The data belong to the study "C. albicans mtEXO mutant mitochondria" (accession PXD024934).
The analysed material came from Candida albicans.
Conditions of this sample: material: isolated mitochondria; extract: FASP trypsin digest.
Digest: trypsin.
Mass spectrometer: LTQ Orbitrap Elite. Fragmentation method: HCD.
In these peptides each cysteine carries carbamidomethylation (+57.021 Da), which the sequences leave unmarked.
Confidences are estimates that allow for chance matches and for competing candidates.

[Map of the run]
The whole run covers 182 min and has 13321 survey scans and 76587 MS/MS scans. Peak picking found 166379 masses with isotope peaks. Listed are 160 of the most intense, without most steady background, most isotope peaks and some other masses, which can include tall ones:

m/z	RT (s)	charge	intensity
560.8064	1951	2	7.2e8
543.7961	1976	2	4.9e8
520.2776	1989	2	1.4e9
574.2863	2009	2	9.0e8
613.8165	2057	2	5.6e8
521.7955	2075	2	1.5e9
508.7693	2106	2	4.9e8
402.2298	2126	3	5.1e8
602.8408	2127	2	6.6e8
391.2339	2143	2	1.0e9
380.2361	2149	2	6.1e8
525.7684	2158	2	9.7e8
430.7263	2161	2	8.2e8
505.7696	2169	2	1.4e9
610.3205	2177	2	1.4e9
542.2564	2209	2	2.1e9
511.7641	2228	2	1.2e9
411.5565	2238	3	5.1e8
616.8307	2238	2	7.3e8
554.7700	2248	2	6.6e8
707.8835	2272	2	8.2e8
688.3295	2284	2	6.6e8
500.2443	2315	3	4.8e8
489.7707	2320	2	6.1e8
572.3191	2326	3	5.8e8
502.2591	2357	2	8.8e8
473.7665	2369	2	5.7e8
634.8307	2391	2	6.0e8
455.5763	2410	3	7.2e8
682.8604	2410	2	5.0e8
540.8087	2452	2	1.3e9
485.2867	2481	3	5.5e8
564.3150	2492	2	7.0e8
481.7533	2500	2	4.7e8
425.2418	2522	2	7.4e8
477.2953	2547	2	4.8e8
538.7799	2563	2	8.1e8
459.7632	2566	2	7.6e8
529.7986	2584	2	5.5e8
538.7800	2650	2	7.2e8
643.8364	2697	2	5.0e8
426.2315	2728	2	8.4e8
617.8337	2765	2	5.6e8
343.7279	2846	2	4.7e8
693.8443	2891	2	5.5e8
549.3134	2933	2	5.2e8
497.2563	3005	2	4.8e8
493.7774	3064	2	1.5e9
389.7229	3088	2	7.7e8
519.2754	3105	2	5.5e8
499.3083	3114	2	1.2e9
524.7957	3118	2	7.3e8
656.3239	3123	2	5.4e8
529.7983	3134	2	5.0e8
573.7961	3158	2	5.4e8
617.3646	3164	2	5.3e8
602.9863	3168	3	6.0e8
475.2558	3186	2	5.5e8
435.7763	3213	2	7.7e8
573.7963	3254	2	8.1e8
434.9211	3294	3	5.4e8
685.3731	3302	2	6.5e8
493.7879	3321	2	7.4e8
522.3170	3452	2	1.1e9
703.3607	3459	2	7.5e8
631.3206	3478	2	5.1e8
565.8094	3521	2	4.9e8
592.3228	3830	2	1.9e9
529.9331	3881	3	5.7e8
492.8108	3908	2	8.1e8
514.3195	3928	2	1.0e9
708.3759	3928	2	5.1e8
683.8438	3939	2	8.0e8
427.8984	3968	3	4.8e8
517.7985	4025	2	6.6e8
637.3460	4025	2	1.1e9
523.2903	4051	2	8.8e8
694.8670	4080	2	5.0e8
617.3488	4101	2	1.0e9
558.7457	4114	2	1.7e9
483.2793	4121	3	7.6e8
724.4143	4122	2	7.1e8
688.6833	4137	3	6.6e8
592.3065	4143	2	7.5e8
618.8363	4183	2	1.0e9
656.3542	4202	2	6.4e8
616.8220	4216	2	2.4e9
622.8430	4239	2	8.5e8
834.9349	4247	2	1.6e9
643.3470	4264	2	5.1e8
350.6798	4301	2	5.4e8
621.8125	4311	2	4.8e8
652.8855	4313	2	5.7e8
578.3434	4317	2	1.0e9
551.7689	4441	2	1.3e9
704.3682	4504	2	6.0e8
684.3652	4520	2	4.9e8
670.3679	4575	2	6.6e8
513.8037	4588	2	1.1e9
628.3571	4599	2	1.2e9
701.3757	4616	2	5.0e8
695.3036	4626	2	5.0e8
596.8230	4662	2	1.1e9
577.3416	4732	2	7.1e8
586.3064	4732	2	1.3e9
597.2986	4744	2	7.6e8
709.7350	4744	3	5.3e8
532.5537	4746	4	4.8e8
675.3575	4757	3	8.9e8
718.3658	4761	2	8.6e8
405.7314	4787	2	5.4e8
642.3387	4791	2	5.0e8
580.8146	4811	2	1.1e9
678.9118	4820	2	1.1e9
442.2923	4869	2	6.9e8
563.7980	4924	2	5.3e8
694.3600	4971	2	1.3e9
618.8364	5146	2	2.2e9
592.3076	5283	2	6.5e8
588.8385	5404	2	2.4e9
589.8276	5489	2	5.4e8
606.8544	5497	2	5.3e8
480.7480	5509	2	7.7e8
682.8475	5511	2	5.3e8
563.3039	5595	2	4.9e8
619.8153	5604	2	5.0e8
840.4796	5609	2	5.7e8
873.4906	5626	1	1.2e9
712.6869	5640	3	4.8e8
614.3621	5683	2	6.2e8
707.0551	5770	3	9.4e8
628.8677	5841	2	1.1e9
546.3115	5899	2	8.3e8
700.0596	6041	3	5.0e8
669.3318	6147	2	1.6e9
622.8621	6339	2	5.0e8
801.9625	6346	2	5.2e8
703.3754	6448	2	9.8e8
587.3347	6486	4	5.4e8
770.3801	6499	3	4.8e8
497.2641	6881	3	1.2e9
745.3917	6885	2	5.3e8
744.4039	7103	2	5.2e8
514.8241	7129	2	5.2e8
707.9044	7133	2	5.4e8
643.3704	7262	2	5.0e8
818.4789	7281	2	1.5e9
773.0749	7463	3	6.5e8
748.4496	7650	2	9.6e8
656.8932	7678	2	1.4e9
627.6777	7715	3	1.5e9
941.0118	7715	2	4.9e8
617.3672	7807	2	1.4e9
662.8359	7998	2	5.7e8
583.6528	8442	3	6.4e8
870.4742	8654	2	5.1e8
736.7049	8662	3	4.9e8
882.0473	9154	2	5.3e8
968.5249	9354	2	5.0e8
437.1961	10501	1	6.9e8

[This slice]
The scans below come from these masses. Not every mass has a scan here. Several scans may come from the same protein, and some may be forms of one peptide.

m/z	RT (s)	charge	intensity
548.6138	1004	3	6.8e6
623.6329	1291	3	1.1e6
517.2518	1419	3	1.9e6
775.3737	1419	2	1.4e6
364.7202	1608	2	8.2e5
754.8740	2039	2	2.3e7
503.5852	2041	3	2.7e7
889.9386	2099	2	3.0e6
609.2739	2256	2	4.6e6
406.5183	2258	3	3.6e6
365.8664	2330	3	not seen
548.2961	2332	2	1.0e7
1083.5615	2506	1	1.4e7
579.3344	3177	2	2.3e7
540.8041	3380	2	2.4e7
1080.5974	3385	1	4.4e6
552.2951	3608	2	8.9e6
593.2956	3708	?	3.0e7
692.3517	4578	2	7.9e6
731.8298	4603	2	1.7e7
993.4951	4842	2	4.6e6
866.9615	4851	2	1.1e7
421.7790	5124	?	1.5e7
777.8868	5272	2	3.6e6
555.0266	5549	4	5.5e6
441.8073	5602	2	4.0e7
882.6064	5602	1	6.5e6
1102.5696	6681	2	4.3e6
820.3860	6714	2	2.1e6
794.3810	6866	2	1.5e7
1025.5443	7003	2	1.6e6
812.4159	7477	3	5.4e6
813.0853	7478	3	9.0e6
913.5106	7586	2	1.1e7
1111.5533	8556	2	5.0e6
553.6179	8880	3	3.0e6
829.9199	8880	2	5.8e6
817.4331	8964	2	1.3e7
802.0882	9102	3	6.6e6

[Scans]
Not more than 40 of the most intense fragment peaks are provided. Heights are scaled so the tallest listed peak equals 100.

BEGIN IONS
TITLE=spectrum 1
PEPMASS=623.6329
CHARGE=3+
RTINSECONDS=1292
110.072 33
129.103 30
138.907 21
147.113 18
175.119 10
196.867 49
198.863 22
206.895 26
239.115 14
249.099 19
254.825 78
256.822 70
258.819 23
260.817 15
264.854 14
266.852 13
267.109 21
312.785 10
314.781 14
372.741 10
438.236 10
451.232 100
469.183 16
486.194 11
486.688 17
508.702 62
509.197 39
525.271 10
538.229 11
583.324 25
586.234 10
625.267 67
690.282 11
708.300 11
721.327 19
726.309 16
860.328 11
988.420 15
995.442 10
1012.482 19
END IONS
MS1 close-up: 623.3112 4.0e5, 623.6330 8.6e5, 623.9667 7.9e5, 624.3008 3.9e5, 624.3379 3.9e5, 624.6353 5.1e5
Putative peptide: EHSTTSTISNNNPTHTK [90%]
Source protein: Transient receptor putative (TRP) ion channel family protein (FOB64_000661, A0A8H6F633)
Peak labels: y1 = 147.113, y5 = 583.324, y9 = 1012.482, b2 = 267.109, y1-H2O = 129.103, y9-NH3 = 995.442, b2-H2O = 249.099, b5-H2O = 538.229, b6-H2O = 625.267, b7-H2O = 726.309, a2 = 239.115, imm(H) = 110.072

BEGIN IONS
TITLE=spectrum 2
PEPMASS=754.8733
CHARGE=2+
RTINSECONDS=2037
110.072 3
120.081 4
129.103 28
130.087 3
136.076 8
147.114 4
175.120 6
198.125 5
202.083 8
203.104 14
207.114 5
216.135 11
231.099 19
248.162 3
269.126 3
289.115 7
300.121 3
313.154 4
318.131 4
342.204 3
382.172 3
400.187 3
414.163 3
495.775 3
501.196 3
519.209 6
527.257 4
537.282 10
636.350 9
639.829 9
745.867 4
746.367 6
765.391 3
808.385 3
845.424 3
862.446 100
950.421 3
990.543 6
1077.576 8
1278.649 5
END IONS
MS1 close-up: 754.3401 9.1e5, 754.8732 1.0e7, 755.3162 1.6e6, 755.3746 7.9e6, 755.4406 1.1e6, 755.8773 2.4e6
Putative peptide: TESNSKPEVGFTGR [99%]
Source protein: Sulfhydryl oxidase (FOB64_004521, A0A8H6F473)
Peak labels: y1 = 175.120, y5 = 537.282, y6 = 636.350, y7 = 765.391, y8 = 862.446, y9 = 990.543, y9(2+) = 495.775, y10 = 1077.576, y12 = 1278.649, y12(2+) = 639.829, b2 = 231.099, b3 = 318.131, b5 = 519.209, y8-NH3 = 845.424, b3-H2O = 300.121, b4-H2O = 414.163, b5-H2O = 501.196, a2 = 203.104, precursor-H2O(2+) = 745.867, precursor-NH3(2+) = 746.367, internal SK-H2O = 198.125, internal SN = 202.083, internal SK = 216.135, internal SNS = 289.115, imm(F) = 120.081

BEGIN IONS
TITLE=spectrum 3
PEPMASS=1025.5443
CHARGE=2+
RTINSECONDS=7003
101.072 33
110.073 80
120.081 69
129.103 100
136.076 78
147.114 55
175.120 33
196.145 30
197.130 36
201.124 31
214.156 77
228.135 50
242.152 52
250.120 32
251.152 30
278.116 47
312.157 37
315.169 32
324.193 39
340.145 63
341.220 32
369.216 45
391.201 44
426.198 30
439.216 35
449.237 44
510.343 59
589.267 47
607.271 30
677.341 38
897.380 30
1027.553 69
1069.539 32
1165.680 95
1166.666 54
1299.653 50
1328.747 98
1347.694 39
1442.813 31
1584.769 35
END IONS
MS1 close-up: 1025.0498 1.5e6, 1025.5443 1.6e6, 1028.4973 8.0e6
Putative peptide: QIVAQYGSVSNLIDITNSK [90%]
Source protein: Superoxide dismutase (SOD3, A0A1D8PQH5)
Peak labels: y1 = 147.114, y4 = 449.237, y6 = 677.341, b2 = 242.152, b3 = 341.220, y1-H2O = 129.103, b3-NH3 = 324.193, a1 = 101.072, a2 = 214.156, internal SNL = 315.169, imm(Y) = 136.076

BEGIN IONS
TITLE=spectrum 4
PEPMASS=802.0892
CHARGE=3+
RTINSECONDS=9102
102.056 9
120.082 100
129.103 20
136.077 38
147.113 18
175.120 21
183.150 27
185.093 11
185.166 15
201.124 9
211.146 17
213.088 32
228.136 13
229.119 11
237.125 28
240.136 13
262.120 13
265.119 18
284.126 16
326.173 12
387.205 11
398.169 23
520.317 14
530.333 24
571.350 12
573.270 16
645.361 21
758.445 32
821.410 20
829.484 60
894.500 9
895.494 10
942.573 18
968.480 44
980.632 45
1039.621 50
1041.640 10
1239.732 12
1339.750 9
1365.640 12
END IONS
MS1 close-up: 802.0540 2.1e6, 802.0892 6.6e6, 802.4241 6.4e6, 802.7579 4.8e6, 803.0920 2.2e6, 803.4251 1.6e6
Putative peptide: KASYEELFPDANPLALDLLER [90%]
Source protein: Mitogen-activated protein kinase MKC1 (MKC1, Q5AAG6)
Peak labels: y1 = 175.120, y4 = 530.333, y5 = 645.361, y6 = 758.445, y7 = 829.484, y8 = 942.573, y9 = 1039.621, y9(2+) = 520.317, b7 = 821.410, b8 = 968.480, b12 = 1365.640, internal PL-CO = 183.150, internal PD-CO = 185.093, internal LD-CO = 201.124, internal PL = 211.146, internal PD = 213.088, internal LD = 229.119, internal PDA = 284.126, internal PDAN = 398.169, imm(E) = 102.056, imm(F) = 120.082, imm(Y) = 136.077

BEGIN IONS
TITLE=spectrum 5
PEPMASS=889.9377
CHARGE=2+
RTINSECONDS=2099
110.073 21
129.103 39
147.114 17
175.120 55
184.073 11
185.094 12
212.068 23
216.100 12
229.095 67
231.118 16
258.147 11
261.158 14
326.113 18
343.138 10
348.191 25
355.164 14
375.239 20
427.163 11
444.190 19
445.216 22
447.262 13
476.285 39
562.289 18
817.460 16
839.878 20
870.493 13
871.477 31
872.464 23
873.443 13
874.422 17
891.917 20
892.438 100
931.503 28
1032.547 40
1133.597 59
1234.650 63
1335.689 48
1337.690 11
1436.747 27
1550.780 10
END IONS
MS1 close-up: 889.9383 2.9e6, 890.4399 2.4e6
Putative peptide: NNNTTTTTNNNITTVR [99%]
Source protein: Transient receptor putative (TRP) ion channel family protein (FOB64_000661, A0A8H6F633)
Peak labels: y1 = 175.120, y3 = 375.239, y4 = 476.285, y7 = 817.460, y8 = 931.503, y9 = 1032.547, y10 = 1133.597, y11 = 1234.650, y12 = 1335.689, y13 = 1436.747, y14 = 1550.780, b2 = 229.095, b3 = 343.138, b4 = 444.190, b2-NH3 = 212.068, b3-NH3 = 326.113, b4-NH3 = 427.163, internal NT = 216.100

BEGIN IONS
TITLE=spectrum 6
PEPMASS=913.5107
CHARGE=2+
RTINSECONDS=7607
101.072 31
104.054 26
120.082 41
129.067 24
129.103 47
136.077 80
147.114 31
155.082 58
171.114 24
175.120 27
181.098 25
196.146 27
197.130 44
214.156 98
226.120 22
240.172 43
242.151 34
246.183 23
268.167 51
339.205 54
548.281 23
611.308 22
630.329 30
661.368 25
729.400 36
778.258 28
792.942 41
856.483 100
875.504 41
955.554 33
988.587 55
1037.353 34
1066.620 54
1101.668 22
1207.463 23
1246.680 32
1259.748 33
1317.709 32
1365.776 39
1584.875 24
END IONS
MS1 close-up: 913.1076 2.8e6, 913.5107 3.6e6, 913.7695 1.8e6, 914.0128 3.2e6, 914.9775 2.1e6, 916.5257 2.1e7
Putative peptide: QIPGIAYQVPDIDAVVK [95%]
Source protein: Transient receptor putative (TRP) ion channel family protein (FOB64_000661, A0A8H6F633)
Peak labels: y1 = 147.114, y2 = 246.183, y8 = 856.483, y9 = 955.554, y11 = 1246.680, y12 = 1317.709, y15 = 1584.875, y15(2+) = 792.942, b2 = 242.151, b3 = 339.205, y1-H2O = 129.103, a1 = 101.072, a2 = 214.156, internal IPG = 268.167, internal PDIDAV = 611.308, internal PGIAYQ = 630.329, imm(Y) = 136.077

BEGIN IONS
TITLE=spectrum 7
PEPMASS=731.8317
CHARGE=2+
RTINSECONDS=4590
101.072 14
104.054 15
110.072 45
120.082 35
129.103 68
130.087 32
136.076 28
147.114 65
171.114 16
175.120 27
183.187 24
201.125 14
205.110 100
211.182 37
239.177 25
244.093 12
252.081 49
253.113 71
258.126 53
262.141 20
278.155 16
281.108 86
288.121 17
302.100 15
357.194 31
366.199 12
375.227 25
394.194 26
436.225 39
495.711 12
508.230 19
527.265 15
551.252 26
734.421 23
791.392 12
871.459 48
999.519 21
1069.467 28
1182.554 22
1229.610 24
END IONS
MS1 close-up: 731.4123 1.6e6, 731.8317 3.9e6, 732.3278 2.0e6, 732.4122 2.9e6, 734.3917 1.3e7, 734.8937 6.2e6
Putative peptide: none found

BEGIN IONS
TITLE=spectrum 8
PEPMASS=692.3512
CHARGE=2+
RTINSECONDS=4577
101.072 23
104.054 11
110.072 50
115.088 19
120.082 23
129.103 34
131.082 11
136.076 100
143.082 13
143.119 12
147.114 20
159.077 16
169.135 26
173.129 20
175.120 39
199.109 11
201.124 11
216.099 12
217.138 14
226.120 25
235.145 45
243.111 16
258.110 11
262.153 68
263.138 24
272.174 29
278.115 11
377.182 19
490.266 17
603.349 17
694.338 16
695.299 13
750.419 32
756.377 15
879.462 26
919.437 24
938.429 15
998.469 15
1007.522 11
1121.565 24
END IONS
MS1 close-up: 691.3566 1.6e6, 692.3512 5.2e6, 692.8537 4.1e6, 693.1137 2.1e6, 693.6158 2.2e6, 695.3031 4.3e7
Putative peptide: VYNQEFIIDSR [99%]
Source protein: Mitogen-activated protein kinase MKC1 (MKC1, Q5AAG6)
Peak labels: y1 = 175.120, y2 = 262.153, y4 = 490.266, y5 = 603.349, y6 = 750.419, y7 = 879.462, y9 = 1121.565, b2 = 263.138, b3 = 377.182, b8 = 1007.522, a2 = 235.145, internal NQ = 243.111, internal QE = 258.110, internal YN = 278.115, imm(Q) = 101.072, imm(F) = 120.082, imm(Y) = 136.076

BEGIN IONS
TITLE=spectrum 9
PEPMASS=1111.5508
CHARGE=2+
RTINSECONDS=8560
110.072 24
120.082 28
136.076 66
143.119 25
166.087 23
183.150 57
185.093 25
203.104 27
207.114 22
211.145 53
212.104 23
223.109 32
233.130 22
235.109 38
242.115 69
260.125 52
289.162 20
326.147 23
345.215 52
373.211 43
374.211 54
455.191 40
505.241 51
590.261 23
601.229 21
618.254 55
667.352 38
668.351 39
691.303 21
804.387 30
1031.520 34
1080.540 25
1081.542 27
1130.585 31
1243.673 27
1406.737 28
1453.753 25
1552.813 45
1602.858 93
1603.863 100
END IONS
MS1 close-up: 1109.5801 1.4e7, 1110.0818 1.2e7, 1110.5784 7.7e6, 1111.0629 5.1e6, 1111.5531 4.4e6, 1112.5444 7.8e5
Putative peptide: YPNNEPVYLVNILADSEGGR as its M+2 isotope [65%] / YPNN(deam)EPVYLVNILADSEGGR as its M+1 isotope [15%] / YPN(deam)NEPVYLVNILADSEGGR as its M+1 isotope [10%]
The 1 Da shift has two readings: isotope or deamidation.
Source protein: Sulfhydryl oxidase (FOB64_004521, A0A8H6F473)
Peak labels, taking the likeliest candidate: y3 = 289.162, y5 = 505.241, y7 = 691.303, y8 = 804.387, y10 = 1031.520, y11 = 1130.585, y12 = 1243.673, y13 = 1406.737, y15 = 1602.858, b5 = 618.254, b5-NH3 = 601.229, a2 = 233.130, a5 = 590.261, internal PNN = 326.147, internal PNNE = 455.191, imm(Y) = 136.076, y15 isotope = 1603.863

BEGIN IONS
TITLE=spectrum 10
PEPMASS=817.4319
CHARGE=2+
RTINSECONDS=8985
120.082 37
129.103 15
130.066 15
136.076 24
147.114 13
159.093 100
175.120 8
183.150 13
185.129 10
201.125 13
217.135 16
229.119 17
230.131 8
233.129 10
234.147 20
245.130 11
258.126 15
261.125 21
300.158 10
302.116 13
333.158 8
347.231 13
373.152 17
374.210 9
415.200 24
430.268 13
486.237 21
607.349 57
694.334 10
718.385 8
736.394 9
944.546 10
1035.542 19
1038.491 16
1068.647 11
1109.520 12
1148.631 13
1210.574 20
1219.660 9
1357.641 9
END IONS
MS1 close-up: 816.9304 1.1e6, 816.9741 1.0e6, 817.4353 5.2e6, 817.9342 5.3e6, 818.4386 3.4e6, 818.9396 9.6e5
Putative peptide: IDWALDALEPYISK [99%]
Source protein: Superoxide dismutase (SOD3, A0A1D8PQH5)
Peak labels: y1 = 147.114, y2 = 234.147, y3 = 347.231, y5 = 607.349, y6 = 736.394, y9 = 1035.542, y10 = 1148.631, y11 = 1219.660, b2 = 229.119, b3 = 415.200, b4 = 486.237, y1-H2O = 129.103, y6-H2O = 718.385, a2 = 201.125, internal AL = 185.129, internal WA-CO = 230.131, internal PY-CO = 233.129, internal WA = 258.126, internal PY = 261.125, internal ALD = 300.158, internal DW = 302.116, internal DWA = 373.152, internal PYI = 374.210, imm(Y) = 136.076, imm(W) = 159.093

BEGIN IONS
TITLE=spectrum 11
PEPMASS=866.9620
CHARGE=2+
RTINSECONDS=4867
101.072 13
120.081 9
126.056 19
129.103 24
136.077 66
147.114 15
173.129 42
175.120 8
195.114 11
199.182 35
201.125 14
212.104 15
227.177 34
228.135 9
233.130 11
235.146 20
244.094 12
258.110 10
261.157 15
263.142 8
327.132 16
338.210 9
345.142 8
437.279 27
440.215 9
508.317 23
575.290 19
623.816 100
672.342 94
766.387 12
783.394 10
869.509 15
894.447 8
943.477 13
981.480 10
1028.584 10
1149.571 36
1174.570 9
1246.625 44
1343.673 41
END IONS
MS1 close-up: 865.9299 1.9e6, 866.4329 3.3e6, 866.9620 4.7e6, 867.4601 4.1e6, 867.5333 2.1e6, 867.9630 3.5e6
Putative peptide: LIYPPPASQFTTQNR [99%]
Source protein: Sulfhydryl oxidase (FOB64_004521, A0A8H6F473)
Peak labels: y1 = 175.120, y6 = 766.387, y7 = 894.447, y8 = 981.480, y10 = 1149.571, y10(2+) = 575.290, y11 = 1246.625, y11(2+) = 623.816, y12 = 1343.673, y12(2+) = 672.342, b2 = 227.177, a2 = 199.182, internal PP = 195.114, imm(Q) = 101.072, imm(F) = 120.081, imm(Y) = 136.077

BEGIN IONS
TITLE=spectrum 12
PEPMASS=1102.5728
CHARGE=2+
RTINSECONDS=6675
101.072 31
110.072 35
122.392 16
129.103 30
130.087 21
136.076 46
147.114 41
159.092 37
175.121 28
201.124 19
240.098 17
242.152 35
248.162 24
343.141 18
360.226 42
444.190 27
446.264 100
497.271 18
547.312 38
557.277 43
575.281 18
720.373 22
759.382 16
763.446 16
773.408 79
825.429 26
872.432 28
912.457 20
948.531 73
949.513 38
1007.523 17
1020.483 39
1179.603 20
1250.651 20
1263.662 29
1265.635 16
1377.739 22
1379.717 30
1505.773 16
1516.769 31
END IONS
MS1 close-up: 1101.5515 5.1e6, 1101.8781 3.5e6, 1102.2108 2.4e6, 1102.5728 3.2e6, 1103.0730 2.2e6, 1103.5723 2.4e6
Putative peptide: SSWTLLHSIAATYPETPTTK [99%]
Source protein: Sulfhydryl oxidase (FOB64_004521, A0A8H6F473)
Peak labels: y1 = 147.114, y2 = 248.162, y4 = 446.264, y5 = 547.312, y7 = 773.408, y11 = 1179.603, y13 = 1379.717, y14 = 1516.769, b5 = 575.281, b7 = 825.429, b8 = 912.457, y1-H2O = 129.103, y1-NH3 = 130.087, y9-NH3 = 1020.483, b3-H2O = 343.141, b4-H2O = 444.190, b5-H2O = 557.277, b12-H2O = 1250.651, internal SI = 201.124, imm(H) = 110.072, imm(Y) = 136.076, imm(W) = 159.092

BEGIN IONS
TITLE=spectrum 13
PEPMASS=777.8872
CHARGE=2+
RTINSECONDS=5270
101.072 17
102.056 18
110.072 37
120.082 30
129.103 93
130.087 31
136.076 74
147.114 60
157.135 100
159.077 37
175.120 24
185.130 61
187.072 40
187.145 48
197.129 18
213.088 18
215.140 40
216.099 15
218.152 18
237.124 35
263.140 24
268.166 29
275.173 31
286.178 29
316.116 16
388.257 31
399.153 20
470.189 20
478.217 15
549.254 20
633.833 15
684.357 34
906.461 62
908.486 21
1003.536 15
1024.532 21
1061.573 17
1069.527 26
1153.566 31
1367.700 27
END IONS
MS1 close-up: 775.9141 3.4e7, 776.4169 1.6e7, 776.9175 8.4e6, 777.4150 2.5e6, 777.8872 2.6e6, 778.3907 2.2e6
Putative peptide: TYNNPAALLYGDNK as its M+1 isotope [35%] / TPSFNM(ox)RVLSGSSR [15%]
The evidence is split between these peptides.
Source protein: Transient receptor putative (TRP) ion channel family protein (FOB64_000661, A0A8H6F633), if the peptide is right
Peak labels, taking the likeliest candidate: y1 = 147.114, y10 = 1061.573, y1-H2O = 129.103, y1-NH3 = 130.087, a2 = 237.124, imm(Y) = 136.076

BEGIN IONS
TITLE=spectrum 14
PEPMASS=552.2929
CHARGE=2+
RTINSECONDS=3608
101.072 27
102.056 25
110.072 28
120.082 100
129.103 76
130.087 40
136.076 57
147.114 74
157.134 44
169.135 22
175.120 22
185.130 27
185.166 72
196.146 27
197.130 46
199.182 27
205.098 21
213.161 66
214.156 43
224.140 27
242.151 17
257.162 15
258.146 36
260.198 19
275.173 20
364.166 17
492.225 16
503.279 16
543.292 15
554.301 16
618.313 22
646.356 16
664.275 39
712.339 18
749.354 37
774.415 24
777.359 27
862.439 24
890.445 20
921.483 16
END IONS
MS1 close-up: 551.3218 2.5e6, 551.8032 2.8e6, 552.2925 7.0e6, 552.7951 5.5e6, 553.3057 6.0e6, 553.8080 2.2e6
Putative peptide: QLIMDEVQK [99%]
Source protein: Mitogen-activated protein kinase MKC1 (MKC1, Q5AAG6)
Peak labels: y1 = 147.114, y2 = 275.173, y5 = 618.313, y6 = 749.354, y7 = 862.439, b2 = 242.151, y1-H2O = 129.103, y1-NH3 = 130.087, y2-H2O = 257.162, y2-NH3 = 258.146, b2-H2O = 224.140, b6-H2O = 712.339, a1 = 101.072, a2 = 214.156, precursor-H2O(2+) = 543.292, imm(E) = 102.056
Likely also present: IVILGDGACGK (2+, m/z 551.80): b2 = 213.161, y3 = 364.166, y5 = 492.225, y7 = 664.275, y8 = 777.359, y9 = 890.445

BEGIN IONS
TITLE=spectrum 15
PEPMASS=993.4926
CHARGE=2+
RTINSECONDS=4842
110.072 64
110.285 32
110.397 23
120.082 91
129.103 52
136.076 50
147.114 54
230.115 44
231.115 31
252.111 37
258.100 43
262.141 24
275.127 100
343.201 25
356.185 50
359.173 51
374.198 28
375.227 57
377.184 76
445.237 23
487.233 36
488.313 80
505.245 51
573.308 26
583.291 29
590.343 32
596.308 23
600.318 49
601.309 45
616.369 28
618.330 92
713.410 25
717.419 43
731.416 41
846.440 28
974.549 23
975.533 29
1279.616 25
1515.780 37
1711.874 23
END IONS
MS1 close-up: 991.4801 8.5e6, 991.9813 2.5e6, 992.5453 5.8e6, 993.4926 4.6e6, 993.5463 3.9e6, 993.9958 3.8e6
Putative peptide: HHVAYVN(deam)GYNAAIDALEK [45%] / HHVAYVNGYN(deam)AAIDALEK [20%]
The fragments leave the site open.
Source protein: Superoxide dismutase (SOD3, A0A1D8PQH5), if the peptide is right
Peak labels, taking the likeliest candidate: y1 = 147.114, y12 = 1279.616, y16 = 1711.874, b2 = 275.127, b3 = 374.198, b4 = 445.237, y1-H2O = 129.103, b3-H2O = 356.185, imm(H) = 110.072, imm(Y) = 136.076

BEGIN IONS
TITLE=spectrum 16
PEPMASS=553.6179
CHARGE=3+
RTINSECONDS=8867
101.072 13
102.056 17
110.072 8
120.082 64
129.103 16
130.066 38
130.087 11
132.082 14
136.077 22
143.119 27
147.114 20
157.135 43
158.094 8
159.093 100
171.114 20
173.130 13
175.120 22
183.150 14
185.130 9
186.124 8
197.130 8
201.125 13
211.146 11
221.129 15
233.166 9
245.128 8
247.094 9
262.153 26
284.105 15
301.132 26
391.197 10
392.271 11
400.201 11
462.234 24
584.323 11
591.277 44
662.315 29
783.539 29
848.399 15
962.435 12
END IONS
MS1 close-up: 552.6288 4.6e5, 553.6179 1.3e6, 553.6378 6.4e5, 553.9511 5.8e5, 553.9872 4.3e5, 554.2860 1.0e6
Putative peptide: AIWNVINWAEAESR [99%]
Source protein: Superoxide dismutase (SOD3, A0A1D8PQH5)
Peak labels: y1 = 175.120, y2 = 262.153, y3 = 391.197, y4 = 462.234, y5 = 591.277, y6 = 662.315, y7 = 848.399, y8 = 962.435, b2 = 185.130, b5 = 584.323, y1-NH3 = 158.094, y2-NH3 = 245.128, a2 = 157.135, internal WN = 301.132, internal WNV = 400.201, imm(E) = 102.056, imm(W) = 159.093

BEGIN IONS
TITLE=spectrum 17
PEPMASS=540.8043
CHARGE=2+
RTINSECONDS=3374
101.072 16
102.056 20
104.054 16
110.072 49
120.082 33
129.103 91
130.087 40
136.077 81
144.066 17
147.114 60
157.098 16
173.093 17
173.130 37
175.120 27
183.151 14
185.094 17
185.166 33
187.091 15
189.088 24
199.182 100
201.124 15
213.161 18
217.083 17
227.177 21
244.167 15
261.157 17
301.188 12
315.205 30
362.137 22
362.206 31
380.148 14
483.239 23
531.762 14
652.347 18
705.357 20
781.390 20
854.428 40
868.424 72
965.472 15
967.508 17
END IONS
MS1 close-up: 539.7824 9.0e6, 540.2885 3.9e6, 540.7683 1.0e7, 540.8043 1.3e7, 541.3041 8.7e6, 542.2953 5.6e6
Putative peptide: IIDTYITNK [99%]
Source protein: Sulfhydryl oxidase (FOB64_004521, A0A8H6F473)
Peak labels: y1 = 147.114, y2 = 261.157, y3 = 362.206, y7 = 854.428, y8 = 967.508, b2 = 227.177, y1-H2O = 129.103, y1-NH3 = 130.087, a2 = 199.182, internal DTY-H2O = 362.137, internal DTY = 380.148, imm(Y) = 136.077
Likely also present: LPSELNYSR (2+, m/z 539.78): y1 = 175.120, y5 = 652.347, y6 = 781.390, y7 = 868.424, y8 = 965.472

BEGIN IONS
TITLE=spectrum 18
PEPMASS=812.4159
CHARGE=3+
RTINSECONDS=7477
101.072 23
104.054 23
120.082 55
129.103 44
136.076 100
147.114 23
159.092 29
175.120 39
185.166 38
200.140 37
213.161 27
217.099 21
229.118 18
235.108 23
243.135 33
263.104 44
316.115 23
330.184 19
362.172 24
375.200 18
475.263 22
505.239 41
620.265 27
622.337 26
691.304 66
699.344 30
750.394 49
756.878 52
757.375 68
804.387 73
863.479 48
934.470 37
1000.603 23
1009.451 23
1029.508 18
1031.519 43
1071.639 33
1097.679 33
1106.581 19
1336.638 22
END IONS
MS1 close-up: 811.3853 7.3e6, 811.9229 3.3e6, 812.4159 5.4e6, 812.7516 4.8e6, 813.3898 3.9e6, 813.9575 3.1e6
Putative peptide: SKYPNNEPVYLVNILADSEGGR [90%]
Source protein: Sulfhydryl oxidase (FOB64_004521, A0A8H6F473)
Peak labels: y1 = 175.120, y5 = 505.239, y6 = 620.265, y7 = 691.304, y8 = 804.387, y10 = 1031.519, y12(2+) = 622.337, b9 = 1029.508, b3-NH3 = 362.172, imm(Y) = 136.076

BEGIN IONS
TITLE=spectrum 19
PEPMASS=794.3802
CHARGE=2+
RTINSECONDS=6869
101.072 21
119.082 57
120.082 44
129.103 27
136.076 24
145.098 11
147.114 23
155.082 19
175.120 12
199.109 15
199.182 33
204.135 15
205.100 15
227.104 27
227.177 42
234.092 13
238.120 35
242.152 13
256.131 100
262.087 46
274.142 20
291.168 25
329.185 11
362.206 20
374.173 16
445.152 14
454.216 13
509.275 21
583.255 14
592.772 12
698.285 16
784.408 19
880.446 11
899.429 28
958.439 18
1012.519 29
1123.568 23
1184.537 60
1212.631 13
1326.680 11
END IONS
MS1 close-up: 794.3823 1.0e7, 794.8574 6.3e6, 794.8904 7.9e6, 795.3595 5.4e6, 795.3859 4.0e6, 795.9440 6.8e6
Putative peptide: TCNSLLDFQFASGK [99%]
Source protein: Sulfhydryl oxidase (FOB64_004521, A0A8H6F473)
Peak labels: y1 = 147.114, y2 = 204.135, y3 = 291.168, y4 = 362.206, y5 = 509.275, y7 = 784.408, y8 = 899.429, y9 = 1012.519, y11 = 1212.631, y12 = 1326.680, b2 = 262.087, y1-H2O = 129.103, y3-NH3 = 274.142, b4-H2O = 445.152, a2 = 234.092, imm(Q) = 101.072, imm(F) = 120.082
Likely also present: ATTMPEFIDECFK (2+, m/z 794.86): y3 = 454.216, y4 = 583.255, y5 = 698.285, y7 = 958.439, y9 = 1184.537

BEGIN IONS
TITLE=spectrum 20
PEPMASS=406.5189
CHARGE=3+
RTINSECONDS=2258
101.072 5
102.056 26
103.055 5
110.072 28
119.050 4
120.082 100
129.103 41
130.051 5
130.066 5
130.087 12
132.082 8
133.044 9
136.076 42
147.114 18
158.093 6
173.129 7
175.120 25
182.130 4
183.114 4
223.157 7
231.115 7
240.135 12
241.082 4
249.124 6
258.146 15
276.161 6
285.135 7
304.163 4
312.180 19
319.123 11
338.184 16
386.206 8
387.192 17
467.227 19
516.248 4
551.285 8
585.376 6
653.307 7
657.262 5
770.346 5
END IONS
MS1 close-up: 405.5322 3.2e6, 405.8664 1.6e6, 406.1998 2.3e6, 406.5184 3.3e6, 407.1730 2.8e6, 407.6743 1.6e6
Putative peptide: YFHIDDDHR [98%]
Source protein: Uncharacterized protein (CAALFM_C112180CA, Q5A3M4)
Peak labels: y1 = 175.120, y2 = 312.180, y5 = 657.262, y6 = 770.346, y1-NH3 = 158.093, internal FH = 285.135, imm(H) = 110.072, imm(F) = 120.082, imm(Y) = 136.076

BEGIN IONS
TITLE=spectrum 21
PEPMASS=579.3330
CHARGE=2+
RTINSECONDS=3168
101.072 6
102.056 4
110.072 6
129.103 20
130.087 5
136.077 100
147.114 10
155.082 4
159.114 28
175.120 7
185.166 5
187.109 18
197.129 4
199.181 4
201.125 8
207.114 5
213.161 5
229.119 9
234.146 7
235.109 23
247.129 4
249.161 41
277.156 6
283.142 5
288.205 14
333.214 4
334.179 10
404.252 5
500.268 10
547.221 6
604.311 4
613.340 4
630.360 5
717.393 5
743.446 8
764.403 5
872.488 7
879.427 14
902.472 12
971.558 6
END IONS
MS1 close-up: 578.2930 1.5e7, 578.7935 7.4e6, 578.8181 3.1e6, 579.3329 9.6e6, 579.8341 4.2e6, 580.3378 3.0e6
Putative peptide: SVVEIQQNIK [99%]
Source protein: Superoxide dismutase (SOD3, A0A1D8PQH5)
Peak labels: y1 = 147.114, y5 = 630.360, y6 = 743.446, y7 = 872.488, y8 = 971.558, b2 = 187.109, y1-H2O = 129.103, y1-NH3 = 130.087, a2 = 159.114, imm(Q) = 101.072, imm(E) = 102.056

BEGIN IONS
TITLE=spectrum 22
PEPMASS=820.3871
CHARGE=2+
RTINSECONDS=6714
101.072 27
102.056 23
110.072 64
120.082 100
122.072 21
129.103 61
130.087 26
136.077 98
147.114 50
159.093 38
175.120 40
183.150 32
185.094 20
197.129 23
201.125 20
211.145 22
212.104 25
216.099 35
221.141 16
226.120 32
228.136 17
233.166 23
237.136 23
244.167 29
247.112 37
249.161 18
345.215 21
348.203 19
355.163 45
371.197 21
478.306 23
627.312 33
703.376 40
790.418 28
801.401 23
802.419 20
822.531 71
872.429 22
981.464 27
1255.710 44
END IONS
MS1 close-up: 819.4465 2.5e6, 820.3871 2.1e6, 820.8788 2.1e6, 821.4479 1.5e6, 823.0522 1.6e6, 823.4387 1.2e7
Putative peptide: not identified

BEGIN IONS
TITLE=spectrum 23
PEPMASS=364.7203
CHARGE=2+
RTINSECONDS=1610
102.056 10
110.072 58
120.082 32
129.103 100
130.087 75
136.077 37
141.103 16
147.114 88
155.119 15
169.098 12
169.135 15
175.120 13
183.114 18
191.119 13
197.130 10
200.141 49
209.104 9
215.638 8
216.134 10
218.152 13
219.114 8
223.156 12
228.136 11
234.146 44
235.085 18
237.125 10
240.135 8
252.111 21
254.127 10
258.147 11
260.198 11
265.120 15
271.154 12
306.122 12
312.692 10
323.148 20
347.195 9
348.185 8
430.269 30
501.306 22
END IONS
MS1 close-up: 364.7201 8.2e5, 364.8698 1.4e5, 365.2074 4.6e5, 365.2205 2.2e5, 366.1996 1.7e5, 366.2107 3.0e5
Putative peptide: NLAPVSK [60%]
Source protein: Superoxide dismutase (SOD3, A0A1D8PQH5), if the peptide is right
Peak labels: y1 = 147.114, y2 = 234.146, y4 = 430.269, y4(2+) = 215.638, y5 = 501.306, b2 = 228.136, y1-H2O = 129.103, y1-NH3 = 130.087, y2-H2O = 216.134, a2 = 200.141

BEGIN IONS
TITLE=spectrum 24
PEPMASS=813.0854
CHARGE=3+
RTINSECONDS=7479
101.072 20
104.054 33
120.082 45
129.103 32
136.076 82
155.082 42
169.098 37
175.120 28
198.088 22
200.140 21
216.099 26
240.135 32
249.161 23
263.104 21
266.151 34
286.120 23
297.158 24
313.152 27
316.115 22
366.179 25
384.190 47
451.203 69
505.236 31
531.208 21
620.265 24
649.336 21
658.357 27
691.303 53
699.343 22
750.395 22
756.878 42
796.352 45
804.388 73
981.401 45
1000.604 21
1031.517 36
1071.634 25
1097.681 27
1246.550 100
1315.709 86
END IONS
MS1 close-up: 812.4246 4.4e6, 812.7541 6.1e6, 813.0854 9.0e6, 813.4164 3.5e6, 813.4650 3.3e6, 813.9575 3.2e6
Putative peptide: SKYPNNEPVYLVNILADSEGGR as its M+2 isotope [90%]
Source protein: Sulfhydryl oxidase (FOB64_004521, A0A8H6F473)
Peak labels: y1 = 175.120, y5 = 505.236, y6 = 620.265, y7 = 691.303, y8 = 804.388, y10 = 1031.517, imm(Y) = 136.076

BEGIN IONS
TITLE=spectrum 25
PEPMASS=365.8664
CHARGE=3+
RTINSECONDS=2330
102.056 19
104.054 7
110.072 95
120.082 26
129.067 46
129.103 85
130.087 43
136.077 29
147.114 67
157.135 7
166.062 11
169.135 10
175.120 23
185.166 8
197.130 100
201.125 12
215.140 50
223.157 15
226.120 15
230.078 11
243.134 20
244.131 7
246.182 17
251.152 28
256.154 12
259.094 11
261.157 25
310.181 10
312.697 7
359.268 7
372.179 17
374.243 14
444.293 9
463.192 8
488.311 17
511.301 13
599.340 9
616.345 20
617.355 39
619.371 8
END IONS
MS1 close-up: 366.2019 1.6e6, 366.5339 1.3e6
Putative peptide: EINDLHINK [99%]
Source protein: Superoxide dismutase (SOD3, A0A1D8PQH5)
Peak labels: y1 = 147.114, y2 = 261.157, y3 = 374.243, y4 = 511.301, y4(2+) = 256.154, y5(2+) = 312.697, b2 = 243.134, y1-H2O = 129.103, y1-NH3 = 130.087, y2-NH3 = 244.131, a1 = 102.056, a2 = 215.140, imm(H) = 110.072

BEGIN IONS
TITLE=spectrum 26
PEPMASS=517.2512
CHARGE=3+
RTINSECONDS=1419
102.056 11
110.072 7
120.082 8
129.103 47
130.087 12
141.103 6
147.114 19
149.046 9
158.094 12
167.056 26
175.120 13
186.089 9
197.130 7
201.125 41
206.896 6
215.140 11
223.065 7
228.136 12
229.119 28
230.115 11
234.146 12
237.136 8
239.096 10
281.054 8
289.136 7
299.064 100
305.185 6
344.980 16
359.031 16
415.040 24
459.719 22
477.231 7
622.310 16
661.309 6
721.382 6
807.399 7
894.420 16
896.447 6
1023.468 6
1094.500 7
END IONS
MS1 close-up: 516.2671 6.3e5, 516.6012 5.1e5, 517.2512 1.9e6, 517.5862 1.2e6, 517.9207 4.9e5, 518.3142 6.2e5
Putative peptide: VEINAESNSDKESK [99%]
Source protein: Axl2p (AXL2, A0A1D8PM01)
Peak labels: y1 = 147.114, y2 = 234.146, y8 = 894.420, y9 = 1023.468, y10 = 1094.500, b2 = 229.119, y1-H2O = 129.103, y1-NH3 = 130.087, a2 = 201.125, imm(E) = 102.056

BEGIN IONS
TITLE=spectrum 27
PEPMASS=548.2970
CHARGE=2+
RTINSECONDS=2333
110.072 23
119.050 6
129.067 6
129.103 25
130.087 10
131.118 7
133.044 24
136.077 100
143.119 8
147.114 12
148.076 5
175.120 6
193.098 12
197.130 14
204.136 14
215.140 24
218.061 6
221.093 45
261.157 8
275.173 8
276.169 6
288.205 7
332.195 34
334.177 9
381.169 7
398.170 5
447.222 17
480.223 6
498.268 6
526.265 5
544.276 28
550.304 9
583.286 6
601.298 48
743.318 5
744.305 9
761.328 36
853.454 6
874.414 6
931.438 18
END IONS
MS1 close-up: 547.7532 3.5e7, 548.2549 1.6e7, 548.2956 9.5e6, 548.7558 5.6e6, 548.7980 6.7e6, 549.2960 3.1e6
Putative peptide: EINDLHINK [90%]
Source protein: Superoxide dismutase (SOD3, A0A1D8PQH5)
Peak labels: y1 = 147.114, y2 = 261.157, y7 = 853.454, y1-H2O = 129.103, y1-NH3 = 130.087, a2 = 215.140, imm(H) = 110.072

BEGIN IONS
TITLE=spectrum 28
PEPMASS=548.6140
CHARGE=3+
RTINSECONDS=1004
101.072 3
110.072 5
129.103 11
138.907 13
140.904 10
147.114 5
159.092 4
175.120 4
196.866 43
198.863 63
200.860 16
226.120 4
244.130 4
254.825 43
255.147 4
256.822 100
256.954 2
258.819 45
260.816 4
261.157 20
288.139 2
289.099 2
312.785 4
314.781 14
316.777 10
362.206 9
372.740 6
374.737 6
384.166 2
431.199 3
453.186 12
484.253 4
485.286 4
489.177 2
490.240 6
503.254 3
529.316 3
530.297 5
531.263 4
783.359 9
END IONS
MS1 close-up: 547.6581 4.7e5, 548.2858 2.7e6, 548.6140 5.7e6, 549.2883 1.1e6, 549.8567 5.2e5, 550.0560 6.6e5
Putative peptide: no peptide assigned

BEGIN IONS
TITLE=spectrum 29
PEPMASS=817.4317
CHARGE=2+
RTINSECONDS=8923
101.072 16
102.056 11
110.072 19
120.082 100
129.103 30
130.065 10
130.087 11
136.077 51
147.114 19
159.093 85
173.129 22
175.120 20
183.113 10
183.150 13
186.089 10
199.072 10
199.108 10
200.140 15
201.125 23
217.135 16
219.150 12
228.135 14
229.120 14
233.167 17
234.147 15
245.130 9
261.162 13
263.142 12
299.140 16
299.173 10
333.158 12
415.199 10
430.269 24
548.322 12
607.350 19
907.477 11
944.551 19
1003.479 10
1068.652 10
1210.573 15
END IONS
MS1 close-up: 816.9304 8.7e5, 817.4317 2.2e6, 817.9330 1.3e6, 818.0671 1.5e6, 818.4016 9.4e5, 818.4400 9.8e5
The same precursor as scan 10. Shared peaks include that scan's b2, b3, y1, y2 and y5.
Putative peptide: IDWALDALEPYISK [90%]
Source protein: Superoxide dismutase (SOD3, A0A1D8PQH5)
Peak labels: y1 = 147.114, y2 = 234.147, y5 = 607.350, b2 = 229.120, b3 = 415.199, y1-H2O = 129.103, y1-NH3 = 130.087, a2 = 201.125, imm(E) = 102.056, imm(Y) = 136.077, imm(W) = 159.093

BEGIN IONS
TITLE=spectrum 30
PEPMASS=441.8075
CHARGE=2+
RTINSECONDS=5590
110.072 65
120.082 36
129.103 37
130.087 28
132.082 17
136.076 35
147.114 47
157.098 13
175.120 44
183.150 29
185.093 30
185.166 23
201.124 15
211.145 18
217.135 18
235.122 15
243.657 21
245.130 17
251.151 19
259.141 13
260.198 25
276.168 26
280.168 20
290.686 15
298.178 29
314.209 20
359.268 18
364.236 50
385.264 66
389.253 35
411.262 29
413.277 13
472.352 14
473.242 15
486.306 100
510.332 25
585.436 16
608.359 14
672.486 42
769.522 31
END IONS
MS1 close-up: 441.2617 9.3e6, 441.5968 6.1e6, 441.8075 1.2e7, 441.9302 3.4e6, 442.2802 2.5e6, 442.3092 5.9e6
Putative peptide: IPSIIVLK [99%]
Source protein: Sulfhydryl oxidase (FOB64_004521, A0A8H6F473)
Peak labels: y1 = 147.114, y2 = 260.198, y3 = 359.268, y4 = 472.352, y5 = 585.436, y7 = 769.522, y7(2+) = 385.264, b2 = 211.145, b3 = 298.178, b4 = 411.262, y1-H2O = 129.103, y1-NH3 = 130.087, b3-H2O = 280.168, a2 = 183.150, internal SII = 314.209, internal SIIV = 413.277, internal PSIIV = 510.332
Likely also present: IIHPFIDPLTR (3+, m/z 441.26): y1 = 175.120, y2 = 276.168, b3 = 364.236, y3 = 389.253, y4 = 486.306, b5 = 608.359

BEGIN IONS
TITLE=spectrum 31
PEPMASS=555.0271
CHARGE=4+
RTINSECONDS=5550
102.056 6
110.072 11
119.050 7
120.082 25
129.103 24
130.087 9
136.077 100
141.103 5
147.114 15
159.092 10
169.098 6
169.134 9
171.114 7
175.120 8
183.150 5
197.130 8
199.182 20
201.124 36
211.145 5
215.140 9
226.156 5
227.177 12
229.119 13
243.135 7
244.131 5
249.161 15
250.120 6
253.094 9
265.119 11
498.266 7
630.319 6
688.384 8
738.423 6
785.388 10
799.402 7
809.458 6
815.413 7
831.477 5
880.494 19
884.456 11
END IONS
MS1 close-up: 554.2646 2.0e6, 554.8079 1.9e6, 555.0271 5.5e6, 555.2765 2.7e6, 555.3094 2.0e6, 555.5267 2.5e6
Putative peptide: YLELWHDPKEEIECQVK as its M+1 isotope [60%]
Source protein: Mitogen-activated protein kinase MKC1 (MKC1, Q5AAG6), if the peptide is right
Peak labels: y1 = 147.114, y10(2+) = 630.319, y1-H2O = 129.103, y1-NH3 = 130.087, a2 = 249.161, imm(E) = 102.056, imm(H) = 110.072, imm(Y) = 136.077, imm(W) = 159.092

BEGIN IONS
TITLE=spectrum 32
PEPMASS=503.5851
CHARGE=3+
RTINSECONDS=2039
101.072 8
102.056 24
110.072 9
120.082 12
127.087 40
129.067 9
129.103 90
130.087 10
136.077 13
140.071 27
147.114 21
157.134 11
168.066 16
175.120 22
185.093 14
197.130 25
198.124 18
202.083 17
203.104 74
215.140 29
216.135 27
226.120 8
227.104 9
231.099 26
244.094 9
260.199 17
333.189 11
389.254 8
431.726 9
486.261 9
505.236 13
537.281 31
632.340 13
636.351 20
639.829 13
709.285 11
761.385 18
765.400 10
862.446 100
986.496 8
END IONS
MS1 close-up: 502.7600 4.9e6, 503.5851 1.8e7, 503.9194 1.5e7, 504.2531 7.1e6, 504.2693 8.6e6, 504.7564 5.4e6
The same neutral mass as scan 2, in a different charge state and at about the same time. The peaks in common include scan 2's b2, y1, y5, y6, y7, y8 and y12(2+).
Putative peptide: TESNSKPEVGFTGR [99%]
Source protein: Sulfhydryl oxidase (FOB64_004521, A0A8H6F473)
Peak labels: y1 = 175.120, y3 = 333.189, y5 = 537.281, y6 = 636.351, y7 = 765.400, y8 = 862.446, y8(2+) = 431.726, y12(2+) = 639.829, b2 = 231.099, a2 = 203.104, imm(E) = 102.056, imm(F) = 120.082

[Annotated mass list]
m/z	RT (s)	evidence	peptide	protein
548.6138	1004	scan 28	unknown	-
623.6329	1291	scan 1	EHSTTSTISNNNPTHTK	Transient receptor putative (TRP) ion channel family protein (A0A8H6F633)
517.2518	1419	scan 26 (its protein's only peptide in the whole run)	VEINAESNSDKESK	AXL2 (rests on one peptide)
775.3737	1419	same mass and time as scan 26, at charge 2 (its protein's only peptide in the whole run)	VEINAESNSDKESK	AXL2 (rests on one peptide)
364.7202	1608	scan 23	NLAPVSK (uncertain)	SOD3, if the peptide is right
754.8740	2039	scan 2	TESNSKPEVGFTGR	Sulfhydryl oxidase (A0A8H6F473)
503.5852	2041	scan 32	TESNSKPEVGFTGR	Sulfhydryl oxidase (A0A8H6F473)
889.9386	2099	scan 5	NNNTTTTTNNNITTVR	Transient receptor putative (TRP) ion channel family protein (A0A8H6F633)
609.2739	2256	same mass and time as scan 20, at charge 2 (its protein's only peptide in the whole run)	YFHIDDDHR	Uncharacterized protein (Q5A3M4) (rests on one peptide)
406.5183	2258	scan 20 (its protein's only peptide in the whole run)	YFHIDDDHR	Uncharacterized protein (Q5A3M4) (rests on one peptide)
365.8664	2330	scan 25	EINDLHINK	SOD3
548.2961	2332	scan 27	EINDLHINK	SOD3
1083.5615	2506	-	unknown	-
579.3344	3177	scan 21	SVVEIQQNIK	SOD3
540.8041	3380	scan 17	IIDTYITNK	Sulfhydryl oxidase (A0A8H6F473)
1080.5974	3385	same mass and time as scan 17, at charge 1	IIDTYITNK	Sulfhydryl oxidase (A0A8H6F473)
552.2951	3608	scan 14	QLIMDEVQK	MKC1
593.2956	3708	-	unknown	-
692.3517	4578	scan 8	VYNQEFIIDSR	MKC1
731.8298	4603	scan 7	unknown	-
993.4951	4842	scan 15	HHVAYVN(deam)GYNAAIDALEK (only a guess)	SOD3, if the peptide is right
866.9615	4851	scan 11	LIYPPPASQFTTQNR	Sulfhydryl oxidase (A0A8H6F473)
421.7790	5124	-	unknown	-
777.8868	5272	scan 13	TYNNPAALLYGDNK as its M+1 isotope (only a guess)	Transient receptor putative (TRP) ion channel family protein (A0A8H6F633), if the peptide is right
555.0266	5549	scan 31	YLELWHDPKEEIECQVK as its M+1 isotope (uncertain)	MKC1, if the peptide is right
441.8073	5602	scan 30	IPSIIVLK	Sulfhydryl oxidase (A0A8H6F473)
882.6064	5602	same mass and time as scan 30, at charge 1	IPSIIVLK	Sulfhydryl oxidase (A0A8H6F473)
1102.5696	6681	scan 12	SSWTLLHSIAATYPETPTTK	Sulfhydryl oxidase (A0A8H6F473)
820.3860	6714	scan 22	unknown	-
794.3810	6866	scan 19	TCNSLLDFQFASGK	Sulfhydryl oxidase (A0A8H6F473)
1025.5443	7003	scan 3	QIVAQYGSVSNLIDITNSK	SOD3
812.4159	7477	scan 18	SKYPNNEPVYLVNILADSEGGR	Sulfhydryl oxidase (A0A8H6F473)
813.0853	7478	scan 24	SKYPNNEPVYLVNILADSEGGR as its M+2 isotope	Sulfhydryl oxidase (A0A8H6F473)
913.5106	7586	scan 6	QIPGIAYQVPDIDAVVK	Transient receptor putative (TRP) ion channel family protein (A0A8H6F633)
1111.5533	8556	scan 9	YPNNEPVYLVNILADSEGGR as its M+2 isotope (uncertain)	Sulfhydryl oxidase (A0A8H6F473)
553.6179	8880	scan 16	AIWNVINWAEAESR	SOD3
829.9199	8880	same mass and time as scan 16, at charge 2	AIWNVINWAEAESR	SOD3
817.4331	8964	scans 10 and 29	IDWALDALEPYISK	SOD3
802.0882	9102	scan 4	KASYEELFPDANPLALDLLER	MKC1

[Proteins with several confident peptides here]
- Scans 1, 5 and 6: 3 peptides of Transient receptor putative (TRP) ion channel family protein (FOB64_000661, A0A8H6F633). These scans cover residues 87-103, 697-712 and 754-770 of its 773 residues. Scan 13 may belong here too.
- Scans 2, 9, 11, 12, 17, 18, 19, 24, 30 and 32: 8 peptides of Sulfhydryl oxidase (FOB64_004521, A0A8H6F473). These scans cover residues 10-23, 36-49, 84-103, 143-166, 205-226 and 238-245 of its 264 residues.
- Scans 3, 10, 16, 21, 25, 27 and 29: 5 peptides of Superoxide dismutase (SOD3, A0A1D8PQH5). These scans cover residues 13-35, 62-71, 107-125 and 190-203 of its 206 residues. Scans 15 and 23 may belong here too.
- Scans 4, 8 and 14: 3 peptides of Mitogen-activated protein kinase MKC1 (MKC1, Q5AAG6). These scans cover residues 17-27, 298-318 and 371-379 of its 509 residues. Scan 31 may belong here too.